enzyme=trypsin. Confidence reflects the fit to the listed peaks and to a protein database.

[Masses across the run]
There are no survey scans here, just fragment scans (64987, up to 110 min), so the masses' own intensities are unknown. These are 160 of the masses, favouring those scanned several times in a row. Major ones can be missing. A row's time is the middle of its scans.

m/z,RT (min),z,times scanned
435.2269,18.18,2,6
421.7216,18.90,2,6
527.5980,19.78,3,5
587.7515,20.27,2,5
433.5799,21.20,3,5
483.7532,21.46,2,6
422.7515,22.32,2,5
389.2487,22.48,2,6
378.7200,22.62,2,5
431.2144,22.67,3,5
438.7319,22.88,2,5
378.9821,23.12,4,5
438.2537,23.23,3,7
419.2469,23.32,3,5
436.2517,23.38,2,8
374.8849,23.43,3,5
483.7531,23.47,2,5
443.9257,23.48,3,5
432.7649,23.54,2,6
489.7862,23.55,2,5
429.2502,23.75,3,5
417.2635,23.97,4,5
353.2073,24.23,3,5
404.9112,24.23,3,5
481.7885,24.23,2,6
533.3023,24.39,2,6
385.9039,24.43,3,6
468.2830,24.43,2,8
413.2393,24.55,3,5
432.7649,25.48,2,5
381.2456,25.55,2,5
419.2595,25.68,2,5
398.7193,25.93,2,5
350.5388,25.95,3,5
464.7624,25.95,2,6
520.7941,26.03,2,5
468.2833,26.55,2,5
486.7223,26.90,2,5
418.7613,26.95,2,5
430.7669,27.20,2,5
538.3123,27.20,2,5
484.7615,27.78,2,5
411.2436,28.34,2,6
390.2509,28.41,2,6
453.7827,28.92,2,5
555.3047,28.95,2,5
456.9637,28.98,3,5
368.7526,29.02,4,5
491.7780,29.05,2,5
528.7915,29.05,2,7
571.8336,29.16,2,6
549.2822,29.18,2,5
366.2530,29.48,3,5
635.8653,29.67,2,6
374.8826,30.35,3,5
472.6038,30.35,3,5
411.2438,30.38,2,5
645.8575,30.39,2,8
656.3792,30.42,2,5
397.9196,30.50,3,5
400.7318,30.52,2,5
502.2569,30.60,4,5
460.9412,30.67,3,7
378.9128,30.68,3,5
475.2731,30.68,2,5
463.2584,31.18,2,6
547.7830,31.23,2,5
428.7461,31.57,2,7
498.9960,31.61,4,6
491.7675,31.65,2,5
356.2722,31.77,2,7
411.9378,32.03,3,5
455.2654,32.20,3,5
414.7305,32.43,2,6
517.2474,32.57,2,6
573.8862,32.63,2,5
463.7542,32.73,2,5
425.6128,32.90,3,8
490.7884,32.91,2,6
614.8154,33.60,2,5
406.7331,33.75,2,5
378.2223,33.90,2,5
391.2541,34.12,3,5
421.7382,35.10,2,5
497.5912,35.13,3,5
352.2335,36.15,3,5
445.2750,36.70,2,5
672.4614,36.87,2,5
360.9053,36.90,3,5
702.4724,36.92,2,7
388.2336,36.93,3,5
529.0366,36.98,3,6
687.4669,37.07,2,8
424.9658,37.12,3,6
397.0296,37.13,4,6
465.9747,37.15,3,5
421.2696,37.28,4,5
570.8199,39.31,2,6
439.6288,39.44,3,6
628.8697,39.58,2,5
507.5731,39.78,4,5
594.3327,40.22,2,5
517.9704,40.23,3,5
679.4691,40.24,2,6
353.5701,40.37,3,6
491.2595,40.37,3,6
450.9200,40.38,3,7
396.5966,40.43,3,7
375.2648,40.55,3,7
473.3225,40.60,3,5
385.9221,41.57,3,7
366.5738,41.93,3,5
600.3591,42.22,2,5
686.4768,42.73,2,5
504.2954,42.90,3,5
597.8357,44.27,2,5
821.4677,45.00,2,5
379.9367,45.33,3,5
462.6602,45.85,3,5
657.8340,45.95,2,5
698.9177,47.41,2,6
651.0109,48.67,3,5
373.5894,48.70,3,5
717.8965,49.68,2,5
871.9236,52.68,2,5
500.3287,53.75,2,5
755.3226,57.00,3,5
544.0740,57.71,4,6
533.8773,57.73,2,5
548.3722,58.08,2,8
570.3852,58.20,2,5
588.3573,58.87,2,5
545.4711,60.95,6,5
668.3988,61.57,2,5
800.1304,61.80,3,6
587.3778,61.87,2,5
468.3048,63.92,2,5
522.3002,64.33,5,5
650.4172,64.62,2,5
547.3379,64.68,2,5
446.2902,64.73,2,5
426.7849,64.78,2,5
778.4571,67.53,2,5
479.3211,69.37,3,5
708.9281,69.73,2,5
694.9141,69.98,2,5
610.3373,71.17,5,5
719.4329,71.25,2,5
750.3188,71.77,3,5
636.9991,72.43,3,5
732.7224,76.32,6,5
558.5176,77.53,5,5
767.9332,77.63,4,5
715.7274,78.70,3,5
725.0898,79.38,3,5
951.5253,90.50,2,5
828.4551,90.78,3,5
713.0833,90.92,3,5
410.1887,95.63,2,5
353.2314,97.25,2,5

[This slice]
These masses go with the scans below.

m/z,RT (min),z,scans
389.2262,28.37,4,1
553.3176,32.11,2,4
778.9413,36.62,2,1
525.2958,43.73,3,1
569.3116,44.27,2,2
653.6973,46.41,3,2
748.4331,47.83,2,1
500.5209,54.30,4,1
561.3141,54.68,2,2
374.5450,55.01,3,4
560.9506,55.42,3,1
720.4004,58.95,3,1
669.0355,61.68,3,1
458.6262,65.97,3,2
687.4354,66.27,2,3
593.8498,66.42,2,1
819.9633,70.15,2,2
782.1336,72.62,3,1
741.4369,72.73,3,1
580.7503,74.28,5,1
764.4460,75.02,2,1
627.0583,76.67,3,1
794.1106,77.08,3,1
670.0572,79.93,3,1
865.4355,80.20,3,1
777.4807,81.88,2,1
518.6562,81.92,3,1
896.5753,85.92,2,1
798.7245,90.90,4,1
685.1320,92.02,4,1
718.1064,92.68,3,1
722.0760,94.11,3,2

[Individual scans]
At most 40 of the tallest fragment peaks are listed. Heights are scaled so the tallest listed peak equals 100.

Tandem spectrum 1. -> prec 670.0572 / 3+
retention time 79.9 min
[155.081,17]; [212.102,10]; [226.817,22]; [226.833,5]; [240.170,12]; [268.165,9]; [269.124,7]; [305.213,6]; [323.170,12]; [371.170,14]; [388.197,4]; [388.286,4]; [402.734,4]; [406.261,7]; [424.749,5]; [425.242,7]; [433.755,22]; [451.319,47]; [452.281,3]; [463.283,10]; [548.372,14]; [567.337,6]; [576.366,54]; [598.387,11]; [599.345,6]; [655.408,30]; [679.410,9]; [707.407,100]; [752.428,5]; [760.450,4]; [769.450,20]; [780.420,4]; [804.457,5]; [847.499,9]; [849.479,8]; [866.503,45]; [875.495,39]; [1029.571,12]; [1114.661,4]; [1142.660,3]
Possible sequences:
1. (+304.21)-TGLMPAPGLPNGFK(+304.21), 0.99
Marked peaks: 707.407 -> b4; 576.366 -> b3; 451.319 -> y1; 866.503 -> y5; 875.495 -> b6; 655.408 -> y3; 433.755 -> y5²⁺; 769.450 -> y4; 155.081 -> PG internal; 548.372 -> a3; 323.170 -> PAPG internal; 1029.571 -> b8; 598.387 -> y2; 212.102 -> PN internal; 463.283 -> b2; 679.410 -> a4; 268.165 -> PGL internal; 847.499 -> a6; 849.479 -> y5-NH3; 425.242 -> y5-NH3²⁺; 269.124 -> PNG internal; 406.261 -> b1; 305.213 -> whole tag; 567.337 -> y8²⁺; 752.428 -> y4-NH3; 804.457 -> b5; 1114.661 -> a9; 1142.660 -> b9

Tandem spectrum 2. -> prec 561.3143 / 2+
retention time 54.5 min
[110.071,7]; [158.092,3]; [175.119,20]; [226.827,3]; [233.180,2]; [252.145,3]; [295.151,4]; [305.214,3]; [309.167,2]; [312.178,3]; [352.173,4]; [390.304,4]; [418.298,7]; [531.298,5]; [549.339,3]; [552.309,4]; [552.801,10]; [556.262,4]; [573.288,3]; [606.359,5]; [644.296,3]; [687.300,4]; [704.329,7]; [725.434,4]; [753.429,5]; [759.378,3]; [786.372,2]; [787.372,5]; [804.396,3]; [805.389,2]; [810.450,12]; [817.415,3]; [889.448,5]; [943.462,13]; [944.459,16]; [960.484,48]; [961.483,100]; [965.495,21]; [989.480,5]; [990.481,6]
Possible sequences:
1. (+304.21)-LMGFGHR, 0.99
Marked peaks: 175.119 -> y1; 810.450 -> b5; 552.801 -> prec-NH3²⁺; 704.329 -> y6; 110.071 -> imm. H; 418.298 -> b1; 753.429 -> b4; 606.359 -> b3; 687.300 -> y6-NH3; 295.151 -> y2-NH3; 556.262 -> y5-NH3; 352.173 -> y3-NH3; 552.309 -> prec-H2O²⁺; 725.434 -> a4; 390.304 -> a1; 549.339 -> b2; 305.214 -> whole tag; 573.288 -> y5; 312.178 -> y2; 158.092 -> y1-NH3

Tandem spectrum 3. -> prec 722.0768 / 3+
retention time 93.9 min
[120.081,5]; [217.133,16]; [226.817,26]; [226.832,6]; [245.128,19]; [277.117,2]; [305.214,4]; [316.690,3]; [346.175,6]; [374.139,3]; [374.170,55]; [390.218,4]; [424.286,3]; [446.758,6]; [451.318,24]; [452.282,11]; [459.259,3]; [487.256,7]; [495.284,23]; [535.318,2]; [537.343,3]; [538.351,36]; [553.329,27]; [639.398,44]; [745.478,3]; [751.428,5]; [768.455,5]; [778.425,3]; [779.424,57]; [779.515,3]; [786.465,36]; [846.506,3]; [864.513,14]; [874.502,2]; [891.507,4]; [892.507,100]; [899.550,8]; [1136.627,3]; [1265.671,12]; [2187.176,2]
Possible sequences:
1. (+304.21)-FTPELPFEIFTSK(+304.21), 0.99
Marked peaks: 892.507 -> b5; 779.424 -> b4; 374.170 -> PFE internal; 639.398 -> y3; 786.465 -> y4; 538.351 -> y2; 553.329 -> b2; 451.318 -> y1; 245.128 -> PF internal; 217.133 -> PF-CO internal; 864.513 -> a5; 1265.671 -> b8; 452.282 -> b1; 899.550 -> y5; 487.256 -> ELPF internal; 751.428 -> a4; 120.081 -> imm. F; 768.455 -> y4-H2O; 305.214 -> whole tag; 424.286 -> a1; 1136.627 -> b7; 535.318 -> b2-H2O; 277.117 -> FE internal; 874.502 -> b5-H2O

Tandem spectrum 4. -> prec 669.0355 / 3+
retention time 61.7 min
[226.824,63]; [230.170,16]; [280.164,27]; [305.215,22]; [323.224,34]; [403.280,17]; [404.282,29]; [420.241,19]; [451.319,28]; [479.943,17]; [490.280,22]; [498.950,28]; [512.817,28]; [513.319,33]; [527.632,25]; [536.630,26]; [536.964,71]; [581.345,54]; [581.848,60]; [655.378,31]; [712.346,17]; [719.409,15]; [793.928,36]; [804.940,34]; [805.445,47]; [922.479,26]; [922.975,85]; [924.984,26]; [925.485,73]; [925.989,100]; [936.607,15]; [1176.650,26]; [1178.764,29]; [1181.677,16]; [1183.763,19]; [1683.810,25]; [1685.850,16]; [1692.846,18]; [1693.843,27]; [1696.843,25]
Possible sequences:
1. (+304.21)-DYEIK(+304.21)EEAMIR, 0.65
2. anything else, 0.35
Marked peaks: 793.928 -> b8²⁺; 490.280 -> y4; 305.215 -> whole tag; 420.241 -> b1; 712.346 -> b3

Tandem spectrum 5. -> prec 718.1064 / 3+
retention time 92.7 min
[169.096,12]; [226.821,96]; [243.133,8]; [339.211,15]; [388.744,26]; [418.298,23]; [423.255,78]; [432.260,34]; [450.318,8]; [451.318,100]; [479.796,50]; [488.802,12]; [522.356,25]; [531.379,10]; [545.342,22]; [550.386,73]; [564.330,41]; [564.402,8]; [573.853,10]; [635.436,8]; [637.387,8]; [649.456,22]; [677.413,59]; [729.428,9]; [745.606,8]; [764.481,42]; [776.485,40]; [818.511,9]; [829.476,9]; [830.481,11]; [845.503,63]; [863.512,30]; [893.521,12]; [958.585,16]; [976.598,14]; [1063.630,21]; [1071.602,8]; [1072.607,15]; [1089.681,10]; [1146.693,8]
Possible sequences:
1. (+304.21)-STALVSLLGLEDVVK(+304.21), 0.99
Marked peaks: 451.318 -> y1; 550.386 -> y2; 845.503 -> b6-H2O; 677.413 -> b4; 764.481 -> y4; 564.330 -> b3; 776.485 -> b5; 863.512 -> b6; 649.456 -> y3; 1063.630 -> y7; 958.585 -> b7-H2O; 976.598 -> b7; 893.521 -> y5; 1089.681 -> b8; 243.133 -> LE internal; 1146.693 -> b9

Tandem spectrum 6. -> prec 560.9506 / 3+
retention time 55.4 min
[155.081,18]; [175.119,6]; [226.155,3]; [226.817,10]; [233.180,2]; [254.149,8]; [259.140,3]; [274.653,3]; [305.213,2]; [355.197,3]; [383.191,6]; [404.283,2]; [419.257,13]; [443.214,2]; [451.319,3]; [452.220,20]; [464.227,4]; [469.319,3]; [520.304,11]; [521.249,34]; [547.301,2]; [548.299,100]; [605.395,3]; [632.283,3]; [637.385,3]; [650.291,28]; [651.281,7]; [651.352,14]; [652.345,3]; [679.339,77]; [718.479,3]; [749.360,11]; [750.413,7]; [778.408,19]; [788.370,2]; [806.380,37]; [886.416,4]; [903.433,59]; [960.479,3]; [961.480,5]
Possible sequences:
1. (+304.21)-NEMVPGVEGGMTR, 0.99
Marked peaks: 548.299 -> b2; 679.339 -> b3; 903.433 -> y9; 806.380 -> y8; 521.249 -> y5; 650.291 -> y6; 452.220 -> y9²⁺; 778.408 -> b4; 155.081 -> PG internal; 419.257 -> b1; 520.304 -> a2; 749.360 -> y7; 254.149 -> VPG internal; 750.413 -> a4; 175.119 -> y1; 383.191 -> PGVE internal; 464.227 -> y4; 632.283 -> y6-H2O; 259.140 -> y2-NH3; 443.214 -> y9-H2O²⁺; 305.213 -> whole tag; 788.370 -> y8-H2O

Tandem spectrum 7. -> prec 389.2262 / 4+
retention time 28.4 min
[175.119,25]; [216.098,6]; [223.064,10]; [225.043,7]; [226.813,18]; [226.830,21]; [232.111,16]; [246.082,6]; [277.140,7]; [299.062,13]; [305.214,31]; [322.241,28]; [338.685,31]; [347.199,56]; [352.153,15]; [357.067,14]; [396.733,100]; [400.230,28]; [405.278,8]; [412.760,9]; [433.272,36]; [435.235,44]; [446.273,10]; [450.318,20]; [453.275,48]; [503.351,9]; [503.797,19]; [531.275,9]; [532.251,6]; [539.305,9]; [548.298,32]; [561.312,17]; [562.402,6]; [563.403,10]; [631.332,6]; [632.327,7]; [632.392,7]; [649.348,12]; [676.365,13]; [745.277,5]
Possible sequences:
1. (+304.21)-QDTIVHRPQR, 0.99
Marked peaks: 396.733 -> y6²⁺; 347.199 -> y5²⁺; 453.275 -> y7²⁺; 433.272 -> b1; 548.298 -> b2; 338.685 -> y5-NH3²⁺; 305.214 -> whole tag; 400.230 -> y3; 175.119 -> y1; 503.797 -> y8²⁺; 561.312 -> y9²⁺; 676.365 -> y5-NH3; 649.348 -> b3; 531.275 -> b2-NH3; 539.305 -> y4-NH3; 405.278 -> a1; 632.327 -> b3-NH3; 631.332 -> b3-H2O

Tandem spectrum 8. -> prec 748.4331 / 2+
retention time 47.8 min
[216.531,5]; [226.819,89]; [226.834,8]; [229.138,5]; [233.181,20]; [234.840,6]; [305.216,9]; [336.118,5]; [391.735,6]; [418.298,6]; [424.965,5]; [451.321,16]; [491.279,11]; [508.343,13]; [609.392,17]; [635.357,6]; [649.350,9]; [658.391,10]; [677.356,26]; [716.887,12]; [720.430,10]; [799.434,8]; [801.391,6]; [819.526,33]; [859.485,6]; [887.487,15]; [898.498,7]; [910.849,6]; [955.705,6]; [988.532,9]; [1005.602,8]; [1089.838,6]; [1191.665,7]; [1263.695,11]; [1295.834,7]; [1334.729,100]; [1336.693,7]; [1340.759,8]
Possible sequences:
1. (+304.21)-GQ(+0.98)GEPLTGK(+304.21), 0.98
Marked peaks: 819.526 -> y5; 677.356 -> b4; 609.392 -> y3; 451.321 -> y1; 887.487 -> b6; 508.343 -> y2; 491.279 -> b2; 649.350 -> a4; 988.532 -> b7; 305.216 -> whole tag; 1005.602 -> y7; 859.485 -> a6

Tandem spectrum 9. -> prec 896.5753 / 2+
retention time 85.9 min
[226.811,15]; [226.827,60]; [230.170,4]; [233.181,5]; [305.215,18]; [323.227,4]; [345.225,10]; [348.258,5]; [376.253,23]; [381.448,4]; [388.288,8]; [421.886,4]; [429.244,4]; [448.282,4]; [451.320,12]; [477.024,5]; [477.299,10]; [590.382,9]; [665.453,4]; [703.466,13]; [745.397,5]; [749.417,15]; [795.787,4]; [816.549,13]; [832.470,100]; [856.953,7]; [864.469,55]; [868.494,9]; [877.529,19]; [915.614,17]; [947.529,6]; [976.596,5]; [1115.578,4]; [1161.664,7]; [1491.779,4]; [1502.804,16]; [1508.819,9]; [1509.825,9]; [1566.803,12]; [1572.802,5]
Possible sequences:
1. (+304.21)-ATILLVPDTLK(+304.21), 0.99
Marked peaks: 376.253 -> b1; 877.529 -> y5; 305.215 -> whole tag; 915.614 -> b6; 816.549 -> b5; 703.466 -> b4; 451.320 -> y1; 477.299 -> b2; 590.382 -> b3; 348.258 -> a1; 976.596 -> y6; 665.453 -> y3

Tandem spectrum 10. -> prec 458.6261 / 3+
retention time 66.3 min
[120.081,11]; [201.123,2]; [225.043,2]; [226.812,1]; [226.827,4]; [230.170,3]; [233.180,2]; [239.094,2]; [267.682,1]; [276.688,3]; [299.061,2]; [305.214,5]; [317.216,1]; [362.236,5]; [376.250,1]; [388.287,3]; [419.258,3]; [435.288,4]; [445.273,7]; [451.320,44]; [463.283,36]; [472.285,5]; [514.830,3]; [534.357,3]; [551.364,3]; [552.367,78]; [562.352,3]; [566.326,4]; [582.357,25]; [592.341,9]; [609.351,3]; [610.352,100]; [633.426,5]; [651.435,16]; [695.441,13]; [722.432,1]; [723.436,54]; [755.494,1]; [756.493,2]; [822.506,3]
Possible sequences:
1. (+304.21)-GTFLVTK(+304.21), 0.99
Marked peaks: 610.352 -> b3; 552.367 -> y2; 723.436 -> b4; 451.320 -> y1; 463.283 -> b2; 582.357 -> a3; 651.435 -> y3; 695.441 -> a4; 120.081 -> imm. F; 592.341 -> b3-H2O; 445.273 -> b2-H2O; 305.214 -> whole tag; 362.236 -> b1; 633.426 -> y3-H2O; 435.288 -> a2; 276.688 -> y2²⁺; 822.506 -> b5; 534.357 -> y2-H2O; 201.123 -> VT internal; 267.682 -> y2-H2O²⁺; 317.216 -> y3-H2O²⁺

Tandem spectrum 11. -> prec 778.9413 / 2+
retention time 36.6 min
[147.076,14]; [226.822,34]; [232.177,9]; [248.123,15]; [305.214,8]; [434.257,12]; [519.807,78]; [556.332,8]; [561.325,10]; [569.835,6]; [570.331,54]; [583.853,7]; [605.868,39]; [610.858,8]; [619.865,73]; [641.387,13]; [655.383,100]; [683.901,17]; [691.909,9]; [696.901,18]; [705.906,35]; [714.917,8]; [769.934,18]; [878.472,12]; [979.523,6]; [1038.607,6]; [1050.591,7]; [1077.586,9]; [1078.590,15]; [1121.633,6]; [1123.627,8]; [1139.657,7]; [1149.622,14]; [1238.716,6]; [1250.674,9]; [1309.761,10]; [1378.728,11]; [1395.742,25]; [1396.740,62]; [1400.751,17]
Possible sequences:
1. (+304.21)-EK(+304.21)GDTVATQ, 0.99
Marked peaks: 655.383 -> b7²⁺; 519.807 -> b4²⁺; 619.865 -> b6²⁺; 570.331 -> b5²⁺; 705.906 -> b8²⁺; 769.934 -> prec-H2O²⁺; 696.901 -> b8-H2O²⁺; 248.123 -> y2; 147.076 -> y1; 434.257 -> b1; 561.325 -> b5-H2O²⁺; 1309.761 -> b7; 305.214 -> whole tag; 1123.627 -> y8; 610.858 -> b6-H2O²⁺; 1139.657 -> b5; 1238.716 -> b6; 1038.607 -> b4

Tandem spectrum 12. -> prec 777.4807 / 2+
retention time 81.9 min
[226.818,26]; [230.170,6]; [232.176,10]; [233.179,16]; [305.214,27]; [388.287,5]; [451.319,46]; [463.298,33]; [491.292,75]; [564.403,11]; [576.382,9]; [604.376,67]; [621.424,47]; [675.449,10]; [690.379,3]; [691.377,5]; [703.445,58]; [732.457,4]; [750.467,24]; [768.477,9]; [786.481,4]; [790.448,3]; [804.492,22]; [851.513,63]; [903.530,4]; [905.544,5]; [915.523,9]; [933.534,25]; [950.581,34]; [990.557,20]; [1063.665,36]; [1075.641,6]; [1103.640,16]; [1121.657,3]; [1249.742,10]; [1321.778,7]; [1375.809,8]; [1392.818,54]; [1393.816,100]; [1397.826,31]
Possible sequences:
1. (+304.21)-WLVTEGLK(+304.21), 0.99
Marked peaks: 491.292 -> b1; 604.376 -> b2; 851.513 -> y5; 703.445 -> b3; 621.424 -> y3; 451.319 -> y1; 1063.665 -> y7; 950.581 -> y6; 463.298 -> a1; 305.214 -> whole tag; 933.534 -> b5; 750.467 -> y4; 804.492 -> b4; 990.557 -> b6; 1103.640 -> b7; 564.403 -> y2; 675.449 -> a3; 576.382 -> a2; 768.477 -> prec-H2O²⁺; 915.523 -> b5-H2O; 1075.641 -> a7; 905.544 -> a5; 732.457 -> y4-H2O; 786.481 -> b4-H2O

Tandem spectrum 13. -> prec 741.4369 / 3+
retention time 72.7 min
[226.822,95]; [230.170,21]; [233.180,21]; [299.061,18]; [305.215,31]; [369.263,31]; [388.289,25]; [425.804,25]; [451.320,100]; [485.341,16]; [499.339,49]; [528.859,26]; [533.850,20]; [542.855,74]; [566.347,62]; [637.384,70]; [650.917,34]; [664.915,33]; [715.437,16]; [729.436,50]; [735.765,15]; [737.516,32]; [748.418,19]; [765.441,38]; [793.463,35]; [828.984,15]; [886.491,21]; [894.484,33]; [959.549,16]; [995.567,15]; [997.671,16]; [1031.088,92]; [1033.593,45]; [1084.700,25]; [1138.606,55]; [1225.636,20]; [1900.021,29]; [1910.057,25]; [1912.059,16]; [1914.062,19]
Possible sequences:
1. (+304.21)-K(+304.21)IFSPFEQADK(+304.21), 0.99
Marked peaks: 451.320 -> y1; 542.855 -> b4²⁺; 637.384 -> y3; 566.347 -> y2; 1138.606 -> y7; 729.436 -> b7²⁺; 499.339 -> b3²⁺; 765.441 -> y4; 793.463 -> b8²⁺; 894.484 -> y5; 664.915 -> b6²⁺; 737.516 -> b1; 305.215 -> whole tag; 369.263 -> b1²⁺; 1084.700 -> b4; 425.804 -> b2²⁺; 886.491 -> b10²⁺; 533.850 -> b4-H2O²⁺; 1225.636 -> y8; 748.418 -> y4-NH3; 997.671 -> b3; 735.765 -> prec-NH3³⁺; 828.984 -> b9²⁺

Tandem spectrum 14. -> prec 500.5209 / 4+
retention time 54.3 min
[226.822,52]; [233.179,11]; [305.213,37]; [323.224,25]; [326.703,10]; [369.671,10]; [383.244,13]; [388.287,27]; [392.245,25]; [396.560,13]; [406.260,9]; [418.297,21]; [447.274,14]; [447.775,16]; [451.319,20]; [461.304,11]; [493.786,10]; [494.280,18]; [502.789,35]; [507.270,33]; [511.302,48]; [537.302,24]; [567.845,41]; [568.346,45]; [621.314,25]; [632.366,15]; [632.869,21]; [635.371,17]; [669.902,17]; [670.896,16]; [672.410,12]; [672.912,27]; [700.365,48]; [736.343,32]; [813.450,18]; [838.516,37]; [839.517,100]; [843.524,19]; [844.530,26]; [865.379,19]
Possible sequences:
1. (+304.21)-SDNDELQQIAHLRR, 0.99
Marked peaks: 511.302 -> y8²⁺; 568.346 -> y9²⁺ 13C; 567.845 -> y9²⁺; 305.213 -> whole tag; 502.789 -> y8-NH3²⁺; 507.270 -> b2; 736.343 -> b4; 621.314 -> b3; 392.245 -> b1; 632.869 -> y10²⁺ 13C; 865.379 -> b5; 635.371 -> y5-NH3; 447.775 -> y7²⁺ 13C; 632.366 -> y10²⁺; 447.274 -> y7²⁺; 383.244 -> y6²⁺; 326.703 -> y5²⁺

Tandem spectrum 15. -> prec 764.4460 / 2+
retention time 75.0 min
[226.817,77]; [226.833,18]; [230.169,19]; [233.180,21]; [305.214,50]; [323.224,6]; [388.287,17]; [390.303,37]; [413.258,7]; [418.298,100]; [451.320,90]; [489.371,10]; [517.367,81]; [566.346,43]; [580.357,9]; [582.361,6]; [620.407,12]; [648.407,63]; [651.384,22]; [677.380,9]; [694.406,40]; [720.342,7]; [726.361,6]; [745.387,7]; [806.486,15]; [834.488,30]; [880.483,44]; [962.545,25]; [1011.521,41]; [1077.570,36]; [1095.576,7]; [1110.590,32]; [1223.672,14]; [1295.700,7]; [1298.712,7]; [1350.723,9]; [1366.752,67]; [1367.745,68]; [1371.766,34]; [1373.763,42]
Possible sequences:
1. (+304.21)-LVMWQDK(+304.21), 0.99
Marked peaks: 418.298 -> b1; 451.320 -> y1; 517.367 -> b2; 648.407 -> b3; 305.214 -> whole tag; 880.483 -> y4; 566.346 -> y2; 1011.521 -> y5; 694.406 -> y3; 390.303 -> a1; 1077.570 -> b6; 1110.590 -> y6; 834.488 -> b4; 962.545 -> b5; 806.486 -> a4; 620.407 -> a3; 489.371 -> a2; 677.380 -> y3-NH3

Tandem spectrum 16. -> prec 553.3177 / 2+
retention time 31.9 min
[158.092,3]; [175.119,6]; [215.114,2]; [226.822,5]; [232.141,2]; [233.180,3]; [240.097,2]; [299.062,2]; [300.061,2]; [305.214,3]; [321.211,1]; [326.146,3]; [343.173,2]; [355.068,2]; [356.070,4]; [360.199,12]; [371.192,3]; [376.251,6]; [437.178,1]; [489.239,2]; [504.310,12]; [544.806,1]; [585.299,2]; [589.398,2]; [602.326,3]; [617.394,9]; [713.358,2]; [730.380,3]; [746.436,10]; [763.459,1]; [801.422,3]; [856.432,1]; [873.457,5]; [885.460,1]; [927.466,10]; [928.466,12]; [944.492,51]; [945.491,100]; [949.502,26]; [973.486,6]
Possible sequences:
1. (+304.21)-AQLEQGR, 0.99
Marked peaks: 360.199 -> y3; 504.310 -> b2; 746.436 -> b4; 617.394 -> b3; 376.251 -> b1; 175.119 -> y1; 602.326 -> y5; 730.380 -> y6; 158.092 -> y1-NH3; 371.192 -> QLE internal; 305.214 -> whole tag; 343.173 -> y3-NH3; 489.239 -> y4; 589.398 -> a3; 713.358 -> y6-NH3; 215.114 -> y2-NH3; 232.141 -> y2; 585.299 -> y5-NH3; 544.806 -> prec-NH3²⁺

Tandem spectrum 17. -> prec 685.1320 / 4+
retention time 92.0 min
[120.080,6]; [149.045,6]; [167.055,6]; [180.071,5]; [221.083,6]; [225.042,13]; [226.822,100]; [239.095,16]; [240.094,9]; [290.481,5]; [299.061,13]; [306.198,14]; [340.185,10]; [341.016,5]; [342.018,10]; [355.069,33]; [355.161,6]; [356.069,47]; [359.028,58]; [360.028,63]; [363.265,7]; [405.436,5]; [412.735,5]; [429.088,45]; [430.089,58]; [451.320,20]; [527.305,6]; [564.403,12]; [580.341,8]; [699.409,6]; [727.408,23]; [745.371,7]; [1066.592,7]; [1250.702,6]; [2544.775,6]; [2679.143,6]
Possible sequences:
1. (+304.21)-FGAFPIELAPQESATYFIK(+304.21), 0.90
Marked peaks: 727.408 -> b4; 451.320 -> y1; 564.403 -> y2; 580.341 -> b3; 1066.592 -> b7; 120.080 -> imm. F; 1250.702 -> b9

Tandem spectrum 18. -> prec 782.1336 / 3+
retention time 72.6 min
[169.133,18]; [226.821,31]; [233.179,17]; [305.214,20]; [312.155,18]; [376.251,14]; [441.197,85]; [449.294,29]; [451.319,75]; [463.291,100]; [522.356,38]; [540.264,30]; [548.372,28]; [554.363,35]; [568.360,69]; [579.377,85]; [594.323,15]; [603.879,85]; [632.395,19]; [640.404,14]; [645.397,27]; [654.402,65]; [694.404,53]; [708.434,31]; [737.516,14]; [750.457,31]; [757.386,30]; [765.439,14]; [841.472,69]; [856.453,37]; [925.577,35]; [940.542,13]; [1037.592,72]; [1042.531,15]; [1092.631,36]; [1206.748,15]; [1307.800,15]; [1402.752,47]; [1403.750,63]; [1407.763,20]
Possible sequences:
1. (+304.21)-K(+304.21)GMPIATPVFDGAK(+304.21), 0.99
Marked peaks: 463.291 -> b3²⁺; 579.377 -> y3; 603.879 -> b6²⁺; 451.319 -> y1; 1037.592 -> y7; 841.472 -> y5; 568.360 -> b5²⁺; 654.402 -> b7²⁺; 694.404 -> y4; 522.356 -> y2; 925.577 -> b3; 645.397 -> b7-H2O²⁺; 305.214 -> whole tag; 1206.748 -> b6; 1307.800 -> b7; 737.516 -> b1; 940.542 -> y6

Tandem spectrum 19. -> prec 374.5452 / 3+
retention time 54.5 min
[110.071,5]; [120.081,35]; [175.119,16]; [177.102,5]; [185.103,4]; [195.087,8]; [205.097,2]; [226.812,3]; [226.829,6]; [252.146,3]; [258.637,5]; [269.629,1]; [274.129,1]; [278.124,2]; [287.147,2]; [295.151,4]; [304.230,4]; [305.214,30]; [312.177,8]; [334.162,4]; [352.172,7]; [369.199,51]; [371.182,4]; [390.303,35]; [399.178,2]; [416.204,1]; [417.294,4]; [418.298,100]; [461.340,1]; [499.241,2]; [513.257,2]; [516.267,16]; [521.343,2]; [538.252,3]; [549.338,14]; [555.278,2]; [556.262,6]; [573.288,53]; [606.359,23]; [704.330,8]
Same neutral mass as scan 2, in a different charge state and at about the same time. Recurring here: scan 2's b1, b2, b3, y1, y2, y5 and y6.
Possible sequences:
1. (+304.21)-LMGFGHR, 0.99
Marked peaks: 418.298 -> b1; 573.288 -> y5; 369.199 -> y3; 120.081 -> imm. F; 390.303 -> a1; 305.214 -> whole tag; 606.359 -> b3; 175.119 -> y1; 516.267 -> y4; 549.338 -> b2; 704.330 -> y6; 195.087 -> GH internal; 312.177 -> y2; 352.172 -> y3-NH3; 556.262 -> y5-NH3; 177.102 -> GF-CO internal; 110.071 -> imm. H; 258.637 -> y4²⁺; 185.103 -> y3²⁺; 295.151 -> y2-NH3; 287.147 -> y5²⁺; 499.241 -> y4-NH3; 399.178 -> GFGH internal; 521.343 -> a2; 205.097 -> GF internal

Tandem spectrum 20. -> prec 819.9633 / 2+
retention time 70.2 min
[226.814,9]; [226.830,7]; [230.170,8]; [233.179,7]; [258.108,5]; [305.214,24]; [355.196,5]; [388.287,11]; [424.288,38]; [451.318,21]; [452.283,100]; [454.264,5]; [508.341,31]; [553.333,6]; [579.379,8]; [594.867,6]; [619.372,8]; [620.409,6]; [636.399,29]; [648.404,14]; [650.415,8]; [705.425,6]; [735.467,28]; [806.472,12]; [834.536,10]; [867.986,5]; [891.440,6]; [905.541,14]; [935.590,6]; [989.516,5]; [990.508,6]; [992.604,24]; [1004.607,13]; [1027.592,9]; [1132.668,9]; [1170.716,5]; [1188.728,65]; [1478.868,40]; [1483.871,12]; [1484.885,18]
Possible sequences:
1. (+304.21)-FSMGYVAGAK(+304.21), 0.90
Marked peaks: 452.283 -> b1; 424.288 -> a1; 305.214 -> whole tag; 451.318 -> y1; 650.415 -> y4; 579.379 -> y3; 989.516 -> b6
Likely interfering peptide: (+304.21)-FPVGTVVQGK(+304.21) (2+), giving 508.341 -> y2; 636.399 -> y3; 648.404 -> b3; 705.425 -> b4; 735.467 -> y4; 806.472 -> b5; 834.536 -> y5; 905.541 -> b6; 935.590 -> y6; 992.604 -> y7; 1004.607 -> b7; 1132.668 -> b8; 1188.728 -> y9

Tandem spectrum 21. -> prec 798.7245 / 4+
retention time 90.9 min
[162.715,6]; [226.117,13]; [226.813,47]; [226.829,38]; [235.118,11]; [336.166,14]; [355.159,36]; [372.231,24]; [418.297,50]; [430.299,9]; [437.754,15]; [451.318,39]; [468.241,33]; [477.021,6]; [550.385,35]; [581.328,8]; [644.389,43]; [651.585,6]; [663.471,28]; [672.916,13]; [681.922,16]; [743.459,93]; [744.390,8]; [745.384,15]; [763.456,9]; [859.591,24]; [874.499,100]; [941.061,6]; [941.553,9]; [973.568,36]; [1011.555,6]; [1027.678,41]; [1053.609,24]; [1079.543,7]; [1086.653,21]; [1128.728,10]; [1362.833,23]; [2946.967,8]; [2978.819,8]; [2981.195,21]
Possible sequences:
1. (+304.21)-LPEVMVLPQEIIYPHTPAPVIVK(+304.21), 0.99
Marked peaks: 874.499 -> b5; 743.459 -> b4; 418.297 -> b1; 644.389 -> b3; 1027.678 -> y7; 451.318 -> y1; 973.568 -> b6; 355.159 -> PQE internal; 550.385 -> y2; 468.241 -> LPQE internal; 663.471 -> y3; 859.591 -> y5; 1053.609 -> y16²⁺; 1362.833 -> y10; 1086.653 -> b7; 681.922 -> y10²⁺; 336.166 -> PHT internal; 226.117 -> PQ internal; 672.916 -> y10-H2O²⁺; 235.118 -> PH internal; 1128.728 -> y8; 430.299 -> y5²⁺; 763.456 -> y11²⁺; 744.390 -> PQEIIY internal; 581.328 -> PQEII internal; 941.061 -> y14²⁺

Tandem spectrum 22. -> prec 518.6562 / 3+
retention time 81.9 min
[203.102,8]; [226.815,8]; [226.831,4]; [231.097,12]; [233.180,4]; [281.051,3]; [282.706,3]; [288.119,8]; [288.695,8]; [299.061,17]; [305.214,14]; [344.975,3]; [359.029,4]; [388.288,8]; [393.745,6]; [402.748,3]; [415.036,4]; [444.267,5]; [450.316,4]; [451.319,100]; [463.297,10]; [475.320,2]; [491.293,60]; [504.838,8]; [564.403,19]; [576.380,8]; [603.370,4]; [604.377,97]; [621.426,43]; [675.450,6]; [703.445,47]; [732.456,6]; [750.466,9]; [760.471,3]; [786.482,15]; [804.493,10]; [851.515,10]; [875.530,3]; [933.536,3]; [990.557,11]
Same neutral mass as scan 12, at another charge and at about the same time. Recurring here: that scan's b4, b5, b6, y1, y2, y3, y4 and y5.
Possible sequences:
1. (+304.21)-WLVTEGLK(+304.21), 0.99
Marked peaks: 451.319 -> y1; 604.377 -> b2; 491.293 -> b1; 703.445 -> b3; 621.426 -> y3; 564.403 -> y2; 786.482 -> b4-H2O; 305.214 -> whole tag; 231.097 -> TE internal; 990.557 -> b6; 463.297 -> a1; 851.515 -> y5; 804.493 -> b4; 750.466 -> y4; 288.119 -> TEG internal; 203.102 -> TE-CO internal; 576.380 -> a2; 675.450 -> a3; 732.456 -> y4-H2O; 282.706 -> y2²⁺; 933.536 -> b5

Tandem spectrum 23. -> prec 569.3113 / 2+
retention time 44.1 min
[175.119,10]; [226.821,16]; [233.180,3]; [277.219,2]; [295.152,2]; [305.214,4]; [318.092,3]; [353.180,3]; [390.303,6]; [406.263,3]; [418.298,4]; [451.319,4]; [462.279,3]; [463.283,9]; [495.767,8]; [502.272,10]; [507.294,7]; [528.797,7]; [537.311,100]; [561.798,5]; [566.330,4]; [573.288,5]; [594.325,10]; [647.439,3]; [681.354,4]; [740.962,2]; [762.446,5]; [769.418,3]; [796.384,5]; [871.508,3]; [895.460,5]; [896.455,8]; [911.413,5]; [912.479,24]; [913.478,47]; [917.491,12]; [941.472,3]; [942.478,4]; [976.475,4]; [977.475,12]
Against scan 2, this peptide measures about 15.99 Da heavier. Recurring here: that scan's b1, y1 and y5. Moved by the same mass: scan 2's b4 to 769.418.
Possible sequences:
1. (+304.21)-LM(+15.99)GFGHR, 0.90
Marked peaks: 537.311 -> prec-CH4SO²⁺; 175.119 -> y1; 390.303 -> a1; 762.446 -> b5-CH4SO; 573.288 -> y5; 418.298 -> b1; 305.214 -> whole tag; 769.418 -> b4; 295.152 -> y2-NH3

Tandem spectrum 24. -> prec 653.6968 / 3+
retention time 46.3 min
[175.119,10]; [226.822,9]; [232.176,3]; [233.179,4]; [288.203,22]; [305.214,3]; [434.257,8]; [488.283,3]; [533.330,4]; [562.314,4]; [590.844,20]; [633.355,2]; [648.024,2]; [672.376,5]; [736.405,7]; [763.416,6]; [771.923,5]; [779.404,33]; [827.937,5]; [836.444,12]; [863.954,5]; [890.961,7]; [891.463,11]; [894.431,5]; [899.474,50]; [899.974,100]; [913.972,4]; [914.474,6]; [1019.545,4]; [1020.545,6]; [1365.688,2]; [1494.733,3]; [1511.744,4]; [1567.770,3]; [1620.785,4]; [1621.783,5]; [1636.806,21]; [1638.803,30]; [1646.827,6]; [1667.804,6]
Possible sequences:
1. (+304.21)-EQAK(+304.21)DYQAELR, 0.99
Marked peaks: 779.404 -> y6; 288.203 -> y2; 590.844 -> b5²⁺; 836.444 -> b9²⁺; 175.119 -> y1; 434.257 -> b1; 736.405 -> b7²⁺; 763.416 -> y10²⁺; 771.923 -> b8²⁺; 894.431 -> y7; 827.937 -> b9-NH3²⁺; 672.376 -> b6²⁺; 562.314 -> b2; 533.330 -> b4²⁺; 305.214 -> whole tag; 488.283 -> y4; 633.355 -> b3; 648.024 -> prec-NH3³⁺

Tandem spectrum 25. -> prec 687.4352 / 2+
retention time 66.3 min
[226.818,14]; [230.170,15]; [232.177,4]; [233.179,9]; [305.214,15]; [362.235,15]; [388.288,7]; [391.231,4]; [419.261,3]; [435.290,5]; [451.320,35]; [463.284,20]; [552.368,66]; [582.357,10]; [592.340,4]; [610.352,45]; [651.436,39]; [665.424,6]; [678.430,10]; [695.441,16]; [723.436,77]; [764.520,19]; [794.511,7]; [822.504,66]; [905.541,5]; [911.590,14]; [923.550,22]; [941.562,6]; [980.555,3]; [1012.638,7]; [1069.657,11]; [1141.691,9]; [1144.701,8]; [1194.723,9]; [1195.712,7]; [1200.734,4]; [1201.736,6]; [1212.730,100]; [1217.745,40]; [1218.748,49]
Same neutral mass as scan 10, at another charge and at about the same time. Recurring here: that scan's b1, b2, b3, b4, b5, y1, y2 and y3.
Possible sequences:
1. (+304.21)-GTFLVTK(+304.21), 0.99
Marked peaks: 723.436 -> b4; 552.368 -> y2; 822.504 -> b5; 610.352 -> b3; 651.436 -> y3; 451.320 -> y1; 923.550 -> b6; 463.284 -> b2; 764.520 -> y4; 695.441 -> a4; 305.214 -> whole tag; 362.235 -> b1; 911.590 -> y5; 582.357 -> a3; 678.430 -> prec-H2O²⁺; 794.511 -> a5; 1012.638 -> y6; 435.290 -> a2; 905.541 -> b6-H2O; 592.340 -> b3-H2O

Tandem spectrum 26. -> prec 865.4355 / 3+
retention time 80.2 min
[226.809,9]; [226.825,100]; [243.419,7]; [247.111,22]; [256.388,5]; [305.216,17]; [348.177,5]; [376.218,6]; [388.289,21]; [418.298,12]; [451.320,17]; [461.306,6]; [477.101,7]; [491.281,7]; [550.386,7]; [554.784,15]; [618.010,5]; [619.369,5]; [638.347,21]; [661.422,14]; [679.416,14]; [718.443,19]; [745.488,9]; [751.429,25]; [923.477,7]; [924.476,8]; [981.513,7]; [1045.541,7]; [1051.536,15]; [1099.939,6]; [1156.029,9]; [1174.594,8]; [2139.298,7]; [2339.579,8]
Possible sequences:
1. (+304.21)-GEFIDGQGSEESFDIK(+304.21)PM, 0.90
Marked peaks: 751.429 -> b4; 247.111 -> y2; 638.347 -> b3; 305.216 -> whole tag; 1051.536 -> b7; 661.422 -> DIK(+304.21) internal; 679.416 -> y3; 924.476 -> b6 13C; 1174.594 -> b16²⁺; 491.281 -> b2; 923.477 -> b6

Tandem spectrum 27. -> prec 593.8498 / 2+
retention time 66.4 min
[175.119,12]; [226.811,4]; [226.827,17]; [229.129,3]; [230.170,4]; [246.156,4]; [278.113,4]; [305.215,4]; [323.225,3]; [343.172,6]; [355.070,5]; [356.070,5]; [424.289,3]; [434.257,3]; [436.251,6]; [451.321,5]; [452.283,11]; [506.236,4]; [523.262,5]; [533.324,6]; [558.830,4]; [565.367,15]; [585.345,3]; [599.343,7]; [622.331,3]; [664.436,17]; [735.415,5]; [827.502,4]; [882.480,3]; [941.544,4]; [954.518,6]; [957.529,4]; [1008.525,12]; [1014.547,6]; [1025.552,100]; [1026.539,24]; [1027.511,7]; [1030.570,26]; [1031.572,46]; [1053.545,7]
Possible sequences:
1. (+304.21)-FLVYNAR, 0.99
Marked peaks: 664.436 -> b3; 565.367 -> b2; 175.119 -> y1; 452.283 -> b1; 343.172 -> y3-NH3; 735.415 -> y6; 523.262 -> y4; 827.502 -> b4; 941.544 -> b5; 305.215 -> whole tag; 246.156 -> y2; 506.236 -> y4-NH3; 622.331 -> y5; 424.289 -> a1; 229.129 -> y2-NH3

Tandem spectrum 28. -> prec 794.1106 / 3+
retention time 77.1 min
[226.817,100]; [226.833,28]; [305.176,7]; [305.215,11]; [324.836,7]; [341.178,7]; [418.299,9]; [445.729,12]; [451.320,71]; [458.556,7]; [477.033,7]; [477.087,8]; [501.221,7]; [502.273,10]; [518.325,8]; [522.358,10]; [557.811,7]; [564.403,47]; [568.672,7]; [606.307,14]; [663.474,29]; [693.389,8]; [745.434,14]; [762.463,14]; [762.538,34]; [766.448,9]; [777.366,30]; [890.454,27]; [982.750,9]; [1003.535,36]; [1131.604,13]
Possible sequences:
1. (+304.21)-DAN(+0.98)GNILQDGDTVVVIK(+304.21), 0.95
Marked peaks: 451.320 -> y1; 564.403 -> y2; 1003.535 -> b7; 762.538 -> y4; 777.366 -> b5; 663.474 -> y3; 890.454 -> b6; 606.307 -> b3; 1131.604 -> b8; 305.215 -> whole tag

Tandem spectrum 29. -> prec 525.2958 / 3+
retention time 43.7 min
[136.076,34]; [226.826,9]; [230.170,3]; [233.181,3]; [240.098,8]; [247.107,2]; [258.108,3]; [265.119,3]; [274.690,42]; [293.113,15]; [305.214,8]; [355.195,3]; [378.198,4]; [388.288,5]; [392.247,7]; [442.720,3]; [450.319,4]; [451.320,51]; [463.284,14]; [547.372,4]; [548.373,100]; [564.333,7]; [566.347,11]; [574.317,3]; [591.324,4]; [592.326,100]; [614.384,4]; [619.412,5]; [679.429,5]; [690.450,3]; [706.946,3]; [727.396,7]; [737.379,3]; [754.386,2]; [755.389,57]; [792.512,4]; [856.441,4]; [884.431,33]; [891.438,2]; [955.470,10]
Possible sequences:
1. (+304.21)-SAEYEAAPK(+304.21), 0.99
Marked peaks: 592.326 -> b3; 548.373 -> y2; 755.389 -> b4; 451.320 -> y1; 274.690 -> y2²⁺; 136.076 -> imm. Y; 884.431 -> b5; 293.113 -> EY internal; 463.284 -> b2; 955.470 -> b6; 305.214 -> whole tag; 727.396 -> a4; 564.333 -> a3; 392.247 -> b1; 619.412 -> y3; 856.441 -> a5; 690.450 -> y4; 265.119 -> EY-CO internal; 737.379 -> b4-H2O; 574.317 -> b3-H2O

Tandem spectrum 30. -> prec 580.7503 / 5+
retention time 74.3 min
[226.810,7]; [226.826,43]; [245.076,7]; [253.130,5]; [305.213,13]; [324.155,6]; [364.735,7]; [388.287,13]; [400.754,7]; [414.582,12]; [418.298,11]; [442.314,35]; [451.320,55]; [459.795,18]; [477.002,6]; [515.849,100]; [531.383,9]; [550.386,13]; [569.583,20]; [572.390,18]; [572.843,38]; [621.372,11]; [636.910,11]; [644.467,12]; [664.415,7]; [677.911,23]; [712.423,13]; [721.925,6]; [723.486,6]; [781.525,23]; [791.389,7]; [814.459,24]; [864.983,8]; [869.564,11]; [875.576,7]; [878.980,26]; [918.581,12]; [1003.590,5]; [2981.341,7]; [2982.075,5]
Possible sequences:
1. (+304.21)-ILLHHPEPISADEIFK(+304.21)K(+304.21), 0.99
Marked peaks: 515.849 -> y3²⁺; 451.320 -> y1; 572.843 -> b7²⁺; 442.314 -> y2²⁺; 878.980 -> b13²⁺; 814.459 -> b12²⁺; 781.525 -> b4; 677.911 -> b9²⁺; 572.390 -> y4²⁺; 459.795 -> b5²⁺; 305.213 -> whole tag; 712.423 -> b10-H2O²⁺; 644.467 -> b3; 918.581 -> b5; 414.582 -> b8³⁺; 621.372 -> b8²⁺; 636.910 -> y5²⁺; 418.298 -> b1; 531.383 -> b2; 245.076 -> DE internal; 324.155 -> PEP internal

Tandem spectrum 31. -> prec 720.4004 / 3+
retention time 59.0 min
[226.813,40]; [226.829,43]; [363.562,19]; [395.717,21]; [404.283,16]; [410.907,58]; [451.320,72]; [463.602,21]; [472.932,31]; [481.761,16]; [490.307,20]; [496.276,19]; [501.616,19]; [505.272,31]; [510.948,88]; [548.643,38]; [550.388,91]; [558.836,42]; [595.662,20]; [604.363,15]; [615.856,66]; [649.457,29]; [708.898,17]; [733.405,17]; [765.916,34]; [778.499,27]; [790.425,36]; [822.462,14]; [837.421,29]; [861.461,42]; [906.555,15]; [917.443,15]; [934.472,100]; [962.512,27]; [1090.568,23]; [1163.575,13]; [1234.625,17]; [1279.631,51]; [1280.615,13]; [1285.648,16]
Possible sequences:
1. (+304.21)-VAEEGATQYQEVVK(+304.21), 0.99
Marked peaks: 550.388 -> y2; 451.320 -> y1; 861.461 -> b6; 790.425 -> b5; 649.457 -> y3; 778.499 -> y4; 962.512 -> b7; 1090.568 -> b8; 733.405 -> b4; 404.283 -> b1; 906.555 -> y5; 604.363 -> b3

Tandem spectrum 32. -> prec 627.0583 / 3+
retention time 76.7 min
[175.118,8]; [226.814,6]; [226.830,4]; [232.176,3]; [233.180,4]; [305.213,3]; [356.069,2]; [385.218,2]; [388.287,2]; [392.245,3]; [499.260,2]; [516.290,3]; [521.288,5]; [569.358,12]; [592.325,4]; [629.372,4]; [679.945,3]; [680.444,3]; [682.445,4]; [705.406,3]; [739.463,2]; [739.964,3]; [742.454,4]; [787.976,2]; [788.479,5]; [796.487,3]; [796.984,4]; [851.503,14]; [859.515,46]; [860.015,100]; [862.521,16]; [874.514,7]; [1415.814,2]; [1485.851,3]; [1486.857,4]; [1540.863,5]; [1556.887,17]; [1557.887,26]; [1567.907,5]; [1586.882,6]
Possible sequences:
1. (+304.21)-SEALK(+304.21)ILNNIR, 0.99
Marked peaks: 569.358 -> b5²⁺; 175.118 -> y1; 521.288 -> b2; 742.454 -> y6; 682.445 -> b7²⁺; 629.372 -> y5; 592.325 -> b3; 796.984 -> b9²⁺ 13C; 516.290 -> y4; 796.487 -> b9²⁺; 680.444 -> y9²⁺ 13C; 705.406 -> b4; 392.245 -> b1; 679.945 -> y9²⁺; 305.213 -> whole tag; 739.964 -> b8²⁺ 13C; 787.976 -> b9-NH3²⁺; 739.463 -> b8²⁺; 499.260 -> y4-NH3; 385.218 -> y3-NH3

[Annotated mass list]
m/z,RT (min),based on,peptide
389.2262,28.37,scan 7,(+304.21)-QDTIVHRPQR
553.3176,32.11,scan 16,(+304.21)-AQLEQGR
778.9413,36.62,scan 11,(+304.21)-EK(+304.21)GDTVATQ
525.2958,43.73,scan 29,(+304.21)-SAEYEAAPK(+304.21)
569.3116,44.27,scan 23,(+304.21)-LM(+15.99)GFGHR
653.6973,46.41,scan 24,(+304.21)-EQAK(+304.21)DYQAELR
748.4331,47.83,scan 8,(+304.21)-GQ(+0.98)GEPLTGK(+304.21)
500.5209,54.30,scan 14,(+304.21)-SDNDELQQIAHLRR
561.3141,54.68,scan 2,(+304.21)-LMGFGHR
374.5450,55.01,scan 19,(+304.21)-LMGFGHR
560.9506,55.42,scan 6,(+304.21)-NEMVPGVEGGMTR
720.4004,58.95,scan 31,(+304.21)-VAEEGATQYQEVVK(+304.21)
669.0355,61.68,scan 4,(+304.21)-DYEIK(+304.21)EEAMIR (uncertain)
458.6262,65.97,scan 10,(+304.21)-GTFLVTK(+304.21)
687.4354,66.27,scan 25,(+304.21)-GTFLVTK(+304.21)
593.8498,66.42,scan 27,(+304.21)-FLVYNAR
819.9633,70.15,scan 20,(+304.21)-FSMGYVAGAK(+304.21)
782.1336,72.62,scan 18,(+304.21)-K(+304.21)GMPIATPVFDGAK(+304.21)
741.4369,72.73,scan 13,(+304.21)-K(+304.21)IFSPFEQADK(+304.21)
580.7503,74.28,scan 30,(+304.21)-ILLHHPEPISADEIFK(+304.21)K(+304.21)
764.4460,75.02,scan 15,(+304.21)-LVMWQDK(+304.21)
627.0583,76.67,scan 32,(+304.21)-SEALK(+304.21)ILNNIR
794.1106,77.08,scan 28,(+304.21)-DAN(+0.98)GNILQDGDTVVVIK(+304.21)
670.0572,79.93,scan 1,(+304.21)-TGLMPAPGLPNGFK(+304.21)
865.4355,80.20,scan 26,(+304.21)-GEFIDGQGSEESFDIK(+304.21)PM
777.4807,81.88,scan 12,(+304.21)-WLVTEGLK(+304.21)
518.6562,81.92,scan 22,(+304.21)-WLVTEGLK(+304.21)
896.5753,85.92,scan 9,(+304.21)-ATILLVPDTLK(+304.21)
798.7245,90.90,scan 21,(+304.21)-LPEVMVLPQEIIYPHTPAPVIVK(+304.21)
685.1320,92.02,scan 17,(+304.21)-FGAFPIELAPQESATYFIK(+304.21)
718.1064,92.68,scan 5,(+304.21)-STALVSLLGLEDVVK(+304.21)
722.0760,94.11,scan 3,(+304.21)-FTPELPFEIFTSK(+304.21)